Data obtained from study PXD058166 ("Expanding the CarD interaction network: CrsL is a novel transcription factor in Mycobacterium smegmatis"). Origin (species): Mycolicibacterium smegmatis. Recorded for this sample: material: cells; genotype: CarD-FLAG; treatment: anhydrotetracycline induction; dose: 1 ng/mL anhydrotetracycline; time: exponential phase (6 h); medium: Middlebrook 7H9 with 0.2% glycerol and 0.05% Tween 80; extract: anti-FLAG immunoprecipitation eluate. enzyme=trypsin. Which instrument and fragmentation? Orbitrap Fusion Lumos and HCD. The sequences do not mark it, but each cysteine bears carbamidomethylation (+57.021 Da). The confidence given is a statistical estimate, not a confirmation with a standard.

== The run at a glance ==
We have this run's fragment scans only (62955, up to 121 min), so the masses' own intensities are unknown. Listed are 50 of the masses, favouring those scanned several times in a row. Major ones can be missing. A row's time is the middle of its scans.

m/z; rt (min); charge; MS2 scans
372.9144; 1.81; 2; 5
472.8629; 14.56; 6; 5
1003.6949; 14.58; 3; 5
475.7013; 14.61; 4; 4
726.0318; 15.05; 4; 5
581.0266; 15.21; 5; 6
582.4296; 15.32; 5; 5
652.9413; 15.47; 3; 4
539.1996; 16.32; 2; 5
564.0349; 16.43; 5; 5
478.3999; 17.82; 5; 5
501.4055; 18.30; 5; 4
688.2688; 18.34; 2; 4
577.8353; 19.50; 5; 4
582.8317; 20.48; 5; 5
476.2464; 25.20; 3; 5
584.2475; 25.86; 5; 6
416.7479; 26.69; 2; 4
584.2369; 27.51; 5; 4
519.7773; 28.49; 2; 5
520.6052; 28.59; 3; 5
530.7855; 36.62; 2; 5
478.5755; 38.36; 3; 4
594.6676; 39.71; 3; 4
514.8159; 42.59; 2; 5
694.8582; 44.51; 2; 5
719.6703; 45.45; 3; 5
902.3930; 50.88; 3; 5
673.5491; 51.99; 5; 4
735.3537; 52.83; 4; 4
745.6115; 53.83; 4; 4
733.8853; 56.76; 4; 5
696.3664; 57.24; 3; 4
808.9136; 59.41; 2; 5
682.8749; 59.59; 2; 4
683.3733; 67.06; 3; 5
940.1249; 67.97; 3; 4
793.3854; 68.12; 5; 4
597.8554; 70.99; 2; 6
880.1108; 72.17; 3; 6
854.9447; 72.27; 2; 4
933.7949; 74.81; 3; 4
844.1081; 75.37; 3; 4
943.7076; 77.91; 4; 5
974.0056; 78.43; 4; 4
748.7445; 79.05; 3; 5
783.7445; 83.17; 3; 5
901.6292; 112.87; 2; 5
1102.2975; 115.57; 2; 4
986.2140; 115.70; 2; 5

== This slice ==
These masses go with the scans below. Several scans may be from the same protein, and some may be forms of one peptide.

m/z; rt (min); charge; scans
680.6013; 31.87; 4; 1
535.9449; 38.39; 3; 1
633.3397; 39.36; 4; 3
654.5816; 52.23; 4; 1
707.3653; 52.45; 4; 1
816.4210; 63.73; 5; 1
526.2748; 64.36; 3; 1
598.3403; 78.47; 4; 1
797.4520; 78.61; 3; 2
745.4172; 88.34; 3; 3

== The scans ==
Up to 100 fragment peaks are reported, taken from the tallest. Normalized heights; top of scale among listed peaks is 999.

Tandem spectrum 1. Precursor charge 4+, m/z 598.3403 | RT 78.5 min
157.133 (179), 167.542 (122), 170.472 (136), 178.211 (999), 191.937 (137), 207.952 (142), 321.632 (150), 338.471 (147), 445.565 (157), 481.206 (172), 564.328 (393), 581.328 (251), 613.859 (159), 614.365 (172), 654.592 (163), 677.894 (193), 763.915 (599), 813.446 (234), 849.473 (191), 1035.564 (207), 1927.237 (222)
Matches:
1) ALPVIAEAVGDQVEVLLDGGIRR (weak)
Protein: Pre-mycofactocin synthase (mftD, A0QSB9), if the peptide is right
Assigned peaks:
| m/z | ion |
|---|---|
| 157.133 | a2 |
| 564.328 | y10^2 |
| 581.328 | int. PVIAEA |
| 613.859 | y11^2 |
| 614.365 | y11^2+i |
| 677.894 | y12^2 |
| 763.915 | y14^2 |
| 813.446 | y15^2 |

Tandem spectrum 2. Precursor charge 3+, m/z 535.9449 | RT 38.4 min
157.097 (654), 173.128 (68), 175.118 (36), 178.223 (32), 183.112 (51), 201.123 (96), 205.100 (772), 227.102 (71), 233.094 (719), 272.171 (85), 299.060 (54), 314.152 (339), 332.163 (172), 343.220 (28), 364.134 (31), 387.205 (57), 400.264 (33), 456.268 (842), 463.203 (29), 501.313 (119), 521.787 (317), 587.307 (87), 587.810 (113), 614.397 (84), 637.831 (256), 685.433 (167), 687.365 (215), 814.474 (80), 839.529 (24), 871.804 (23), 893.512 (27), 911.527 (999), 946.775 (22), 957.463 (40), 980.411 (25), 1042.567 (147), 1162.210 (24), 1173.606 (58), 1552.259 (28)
Matches:
1) TMVTMMPEALTKPR (very strong)
Protein: Pre-mycofactocin synthase (mftD, A0QSB9)
Assigned peaks:
| m/z | ion |
|---|---|
| 173.128 | int. VT-28 |
| 175.118 | y1 |
| 183.112 | int. VT-18 |
| 201.123 | int. VT |
| 205.100 | a2 |
| 227.102 | int. PE |
| 233.094 | b2 |
| 272.171 | y2 |
| 314.152 | b3-18 |
| 332.163 | b3 |
| 343.220 | y6^2 |
| 364.134 | int. TMM |
| 400.264 | y3 |
| 456.268 | y8^2 |
| 463.203 | int. MVTM |
| 501.313 | y4 |
| 521.787 | y9^2 |
| 587.307 | y10^2 |
| 587.810 | y10^2+i |
| 614.397 | y5 |
| 637.831 | y11^2 |
| 685.433 | y6 |
| 687.365 | y12^2 |
| 814.474 | y7 |
| 893.512 | y8-18 |
| 911.527 | y8 |
| 1042.567 | y9 |
| 1173.606 | y10 |

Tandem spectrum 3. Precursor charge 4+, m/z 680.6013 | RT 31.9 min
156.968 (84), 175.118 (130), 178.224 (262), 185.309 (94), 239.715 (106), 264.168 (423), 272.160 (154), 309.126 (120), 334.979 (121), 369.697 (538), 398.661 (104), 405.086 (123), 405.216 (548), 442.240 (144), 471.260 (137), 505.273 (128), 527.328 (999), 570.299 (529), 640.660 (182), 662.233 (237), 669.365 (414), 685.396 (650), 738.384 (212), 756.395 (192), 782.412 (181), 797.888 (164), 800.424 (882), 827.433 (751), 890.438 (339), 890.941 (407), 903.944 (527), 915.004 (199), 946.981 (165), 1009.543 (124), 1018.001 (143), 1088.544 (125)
Matches:
1) RAVDAGVSAISVSNHGGNNLDGTPAAIR (strong)
Protein: Pre-mycofactocin synthase (mftD, A0QSB9)
Assigned peaks:
| m/z | ion |
|---|---|
| 175.118 | y1 |
| 264.168 | y5^2 |
| 272.160 | int. SAI |
| 369.697 | b8-18^2 |
| 405.216 | b9-18^2 |
| 442.240 | b4 |
| 505.273 | b11-18^2 |
| 527.328 | y5 |
| 570.299 | b6 |
| 640.660 | b20^3 |
| 669.365 | b7 |
| 685.396 | y7 |
| 738.384 | b8-18 |
| 756.395 | b8 |
| 782.412 | y8-18 |
| 800.424 | y8 |
| 827.433 | b9 |
| 890.438 | y18^2 |
| 890.941 | y18^2+i |
| 903.944 | b19^2 |
| 946.981 | y19^2 |
| 1009.543 | b11-18 |
| 1018.001 | b21^2 |

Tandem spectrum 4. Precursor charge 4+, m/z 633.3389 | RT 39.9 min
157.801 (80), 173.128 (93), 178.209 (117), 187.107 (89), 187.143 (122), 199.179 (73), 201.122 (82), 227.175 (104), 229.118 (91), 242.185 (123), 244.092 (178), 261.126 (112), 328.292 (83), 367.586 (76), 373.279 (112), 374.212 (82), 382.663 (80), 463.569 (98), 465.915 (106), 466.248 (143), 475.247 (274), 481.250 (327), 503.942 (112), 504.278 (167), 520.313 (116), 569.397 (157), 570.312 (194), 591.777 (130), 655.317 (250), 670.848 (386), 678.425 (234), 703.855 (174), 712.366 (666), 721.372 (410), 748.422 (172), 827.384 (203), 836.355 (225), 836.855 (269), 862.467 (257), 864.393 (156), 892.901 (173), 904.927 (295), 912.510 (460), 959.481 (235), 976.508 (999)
Matches: no peptide assigned

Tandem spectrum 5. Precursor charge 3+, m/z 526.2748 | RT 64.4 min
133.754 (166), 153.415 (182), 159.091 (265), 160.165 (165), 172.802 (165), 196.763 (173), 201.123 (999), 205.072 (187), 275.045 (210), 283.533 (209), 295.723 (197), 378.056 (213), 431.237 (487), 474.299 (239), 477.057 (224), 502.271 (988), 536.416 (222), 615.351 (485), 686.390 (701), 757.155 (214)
Matches:
1) DIWFETVAIAQQR (strong)
Protein: Pre-mycofactocin synthase (mftD, A0QSB9)
Assigned peaks:
| m/z | ion |
|---|---|
| 159.091 | W immonium |
| 201.123 | a2 |
| 431.237 | y3 |
| 502.271 | y4 |
| 615.351 | y5 |
| 686.390 | y6 |

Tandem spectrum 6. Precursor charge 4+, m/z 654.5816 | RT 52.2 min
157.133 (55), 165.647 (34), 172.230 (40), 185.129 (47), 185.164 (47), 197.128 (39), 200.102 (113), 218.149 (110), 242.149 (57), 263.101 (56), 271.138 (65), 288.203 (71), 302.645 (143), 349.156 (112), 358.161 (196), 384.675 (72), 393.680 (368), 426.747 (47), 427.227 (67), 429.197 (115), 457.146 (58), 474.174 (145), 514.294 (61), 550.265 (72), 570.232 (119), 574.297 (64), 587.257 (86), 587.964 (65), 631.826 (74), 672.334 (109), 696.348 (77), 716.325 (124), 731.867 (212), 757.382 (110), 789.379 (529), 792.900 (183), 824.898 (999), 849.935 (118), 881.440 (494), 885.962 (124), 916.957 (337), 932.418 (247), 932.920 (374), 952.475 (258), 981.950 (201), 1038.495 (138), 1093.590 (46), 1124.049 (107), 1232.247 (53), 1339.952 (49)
Matches:
1) AAGAVGLIVTTDWSFSHGRDWGSPK (strong)
Protein: Pre-mycofactocin synthase (mftD, A0QSB9)
Assigned peaks:
| m/z | ion |
|---|---|
| 200.102 | b3 |
| 271.138 | b4 |
| 427.227 | b6 |
| 574.297 | y5 |
| 932.418 | y16^2 |
| 932.920 | y16^2+i |
| 981.950 | y17^2 |
| 1038.495 | y18^2 |

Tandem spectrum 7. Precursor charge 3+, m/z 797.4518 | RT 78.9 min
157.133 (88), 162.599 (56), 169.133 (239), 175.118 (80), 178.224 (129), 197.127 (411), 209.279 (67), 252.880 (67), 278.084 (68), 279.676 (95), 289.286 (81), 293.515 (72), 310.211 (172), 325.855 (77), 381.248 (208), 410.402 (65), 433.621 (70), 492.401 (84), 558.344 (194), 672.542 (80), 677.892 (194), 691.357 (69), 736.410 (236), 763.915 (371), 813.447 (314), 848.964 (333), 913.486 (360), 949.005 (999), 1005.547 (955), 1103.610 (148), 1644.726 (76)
Matches:
1) ALPVIAEAVGDQVEVLLDGGIRR (strong)
Protein: Pre-mycofactocin synthase (mftD, A0QSB9)
Assigned peaks:
| m/z | ion |
|---|---|
| 157.133 | a2 |
| 169.133 | int. PV-28 |
| 175.118 | y1 |
| 197.127 | int. PV |
| 279.676 | y5^2 |
| 310.211 | int. LPV |
| 381.248 | b4 |
| 558.344 | y5 |
| 677.892 | y12^2 |
| 763.915 | y14^2 |
| 813.447 | y15^2 |
| 848.964 | y16^2 |
| 913.486 | y17^2 |
| 949.005 | y18^2 |
| 1005.547 | y19^2 |
| 1103.610 | y21^2 |

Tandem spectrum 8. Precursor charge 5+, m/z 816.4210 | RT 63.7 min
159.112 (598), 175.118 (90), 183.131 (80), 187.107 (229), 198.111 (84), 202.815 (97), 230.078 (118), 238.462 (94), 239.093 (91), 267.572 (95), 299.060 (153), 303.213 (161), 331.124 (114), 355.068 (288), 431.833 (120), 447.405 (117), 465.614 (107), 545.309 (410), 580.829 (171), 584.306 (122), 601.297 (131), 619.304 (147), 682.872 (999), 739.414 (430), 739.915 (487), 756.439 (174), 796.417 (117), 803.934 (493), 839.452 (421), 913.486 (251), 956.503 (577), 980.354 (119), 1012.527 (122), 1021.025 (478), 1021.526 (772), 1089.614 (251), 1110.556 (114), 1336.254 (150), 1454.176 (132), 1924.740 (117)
Matches:
1) SVYSSLISASEKGVTVTDNVESFAELGFAPHVVGAPEKR (strong)
Protein: Pre-mycofactocin synthase (mftD, A0QSB9)
Assigned peaks:
| m/z | ion |
|---|---|
| 159.112 | a2 |
| 175.118 | y1 |
| 187.107 | b2 |
| 230.078 | int. DN |
| 303.213 | y2 |
| 331.124 | int. TDN |
| 545.309 | y10^2 |
| 580.829 | y11^2 |
| 619.304 | b6-18 |
| 682.872 | y13^2 |
| 739.414 | y14^2 |
| 739.915 | y14^2+i |
| 756.439 | y7 |
| 796.417 | b16-17^2 |
| 803.934 | y15^2 |
| 839.452 | y16^2 |
| 956.503 | y18^2 |
| 1021.025 | y19^2 |
| 1021.526 | y19^2+i |
| 1089.614 | y10 |

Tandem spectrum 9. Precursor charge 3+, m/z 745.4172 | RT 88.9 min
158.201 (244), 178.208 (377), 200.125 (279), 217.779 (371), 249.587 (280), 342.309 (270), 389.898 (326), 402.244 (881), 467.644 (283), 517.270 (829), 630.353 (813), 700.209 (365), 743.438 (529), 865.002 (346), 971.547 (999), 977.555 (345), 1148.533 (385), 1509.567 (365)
Matches:
1) ALPVIAEAVGDQVEVLLDGGIR (weak)
Protein: Pre-mycofactocin synthase (mftD, A0QSB9), if the peptide is right
Assigned peaks:
| m/z | ion |
|---|---|
| 402.244 | y4 |
| 517.270 | y5 |
| 630.353 | y6 |
| 743.438 | y7 |
| 971.547 | y9 |

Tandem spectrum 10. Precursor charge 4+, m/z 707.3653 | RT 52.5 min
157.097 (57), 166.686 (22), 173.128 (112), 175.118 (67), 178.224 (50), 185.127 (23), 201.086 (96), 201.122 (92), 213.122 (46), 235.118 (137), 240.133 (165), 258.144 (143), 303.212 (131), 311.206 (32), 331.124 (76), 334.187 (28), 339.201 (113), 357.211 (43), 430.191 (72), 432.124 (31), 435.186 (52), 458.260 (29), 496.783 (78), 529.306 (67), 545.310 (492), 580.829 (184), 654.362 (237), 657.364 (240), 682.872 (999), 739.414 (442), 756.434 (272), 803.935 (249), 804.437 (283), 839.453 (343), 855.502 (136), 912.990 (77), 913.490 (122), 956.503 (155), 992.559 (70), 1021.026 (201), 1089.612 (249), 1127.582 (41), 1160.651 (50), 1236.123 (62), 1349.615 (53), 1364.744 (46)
Relative to scan 8, the neutral mass is about 1251.64 Da lighter. The peaks in common include scan 8's y10^2, y11^2, y13^2, y14^2, y15^2, y16^2, y18^2 and y19^2.
Matches:
1) GVTVTDNVESFAELGFAPHVVGAPEKR (very strong)
Protein: Pre-mycofactocin synthase (mftD, A0QSB9)
Assigned peaks:
| m/z | ion |
|---|---|
| 157.097 | b2 |
| 173.128 | int. VT-28 |
| 175.118 | y1 |
| 201.086 | int. AE |
| 201.122 | int. VT |
| 235.118 | int. PH |
| 240.133 | b3-18 |
| 258.144 | b3 |
| 303.212 | y2 |
| 331.124 | int. TDN |
| 334.187 | int. PHV |
| 339.201 | b4-18 |
| 357.211 | b4 |
| 430.191 | int. VTDN |
| 435.186 | int. ESFA |
| 458.260 | b5 |
| 496.783 | y9^2 |
| 529.306 | y4 |
| 545.310 | y10^2 |
| 580.829 | y11^2 |
| 654.362 | y12^2 |
| 657.364 | y6 |
| 682.872 | y13^2 |
| 739.414 | y14^2 |
| 756.434 | y7 |
| 803.935 | y15^2 |
| 804.437 | y15^2+i |
| 839.453 | y16^2 |
| 855.502 | y8 |
| 912.990 | y17^2 |
| 913.490 | y17^2+i |
| 956.503 | y18^2 |
| 992.559 | y9 |
| 1021.026 | y19^2 |
| 1089.612 | y10 |
| 1127.582 | y21^2 |
| 1160.651 | y11 |
| 1349.615 | b13 |
| 1364.744 | y13 |

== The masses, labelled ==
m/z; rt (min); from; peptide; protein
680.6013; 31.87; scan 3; RAVDAGVSAISVSNHGGNNLDGTPAAIR; mftD
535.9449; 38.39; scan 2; TMVTMMPEALTKPR; mftD
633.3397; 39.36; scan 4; not assigned; -
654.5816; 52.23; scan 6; AAGAVGLIVTTDWSFSHGRDWGSPK; mftD
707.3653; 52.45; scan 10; GVTVTDNVESFAELGFAPHVVGAPEKR; mftD
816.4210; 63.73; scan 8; SVYSSLISASEKGVTVTDNVESFAELGFAPHVVGAPEKR; mftD
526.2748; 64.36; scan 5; DIWFETVAIAQQR; mftD
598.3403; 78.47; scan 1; ALPVIAEAVGDQVEVLLDGGIRR (uncertain); mftD, if the peptide is right
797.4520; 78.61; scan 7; ALPVIAEAVGDQVEVLLDGGIRR; mftD
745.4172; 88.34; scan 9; ALPVIAEAVGDQVEVLLDGGIR (uncertain); mftD, if the peptide is right

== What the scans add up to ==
- Scans 2, 3, 5, 6, 7, 8 and 10: 7 peptides of Pre-mycofactocin synthase (mftD, A0QSB9). These scans cover residues 6-18, 26-64, 150-174, 183-196 and 267-317 of its 399 residues. Scans 1 and 9 may belong here too.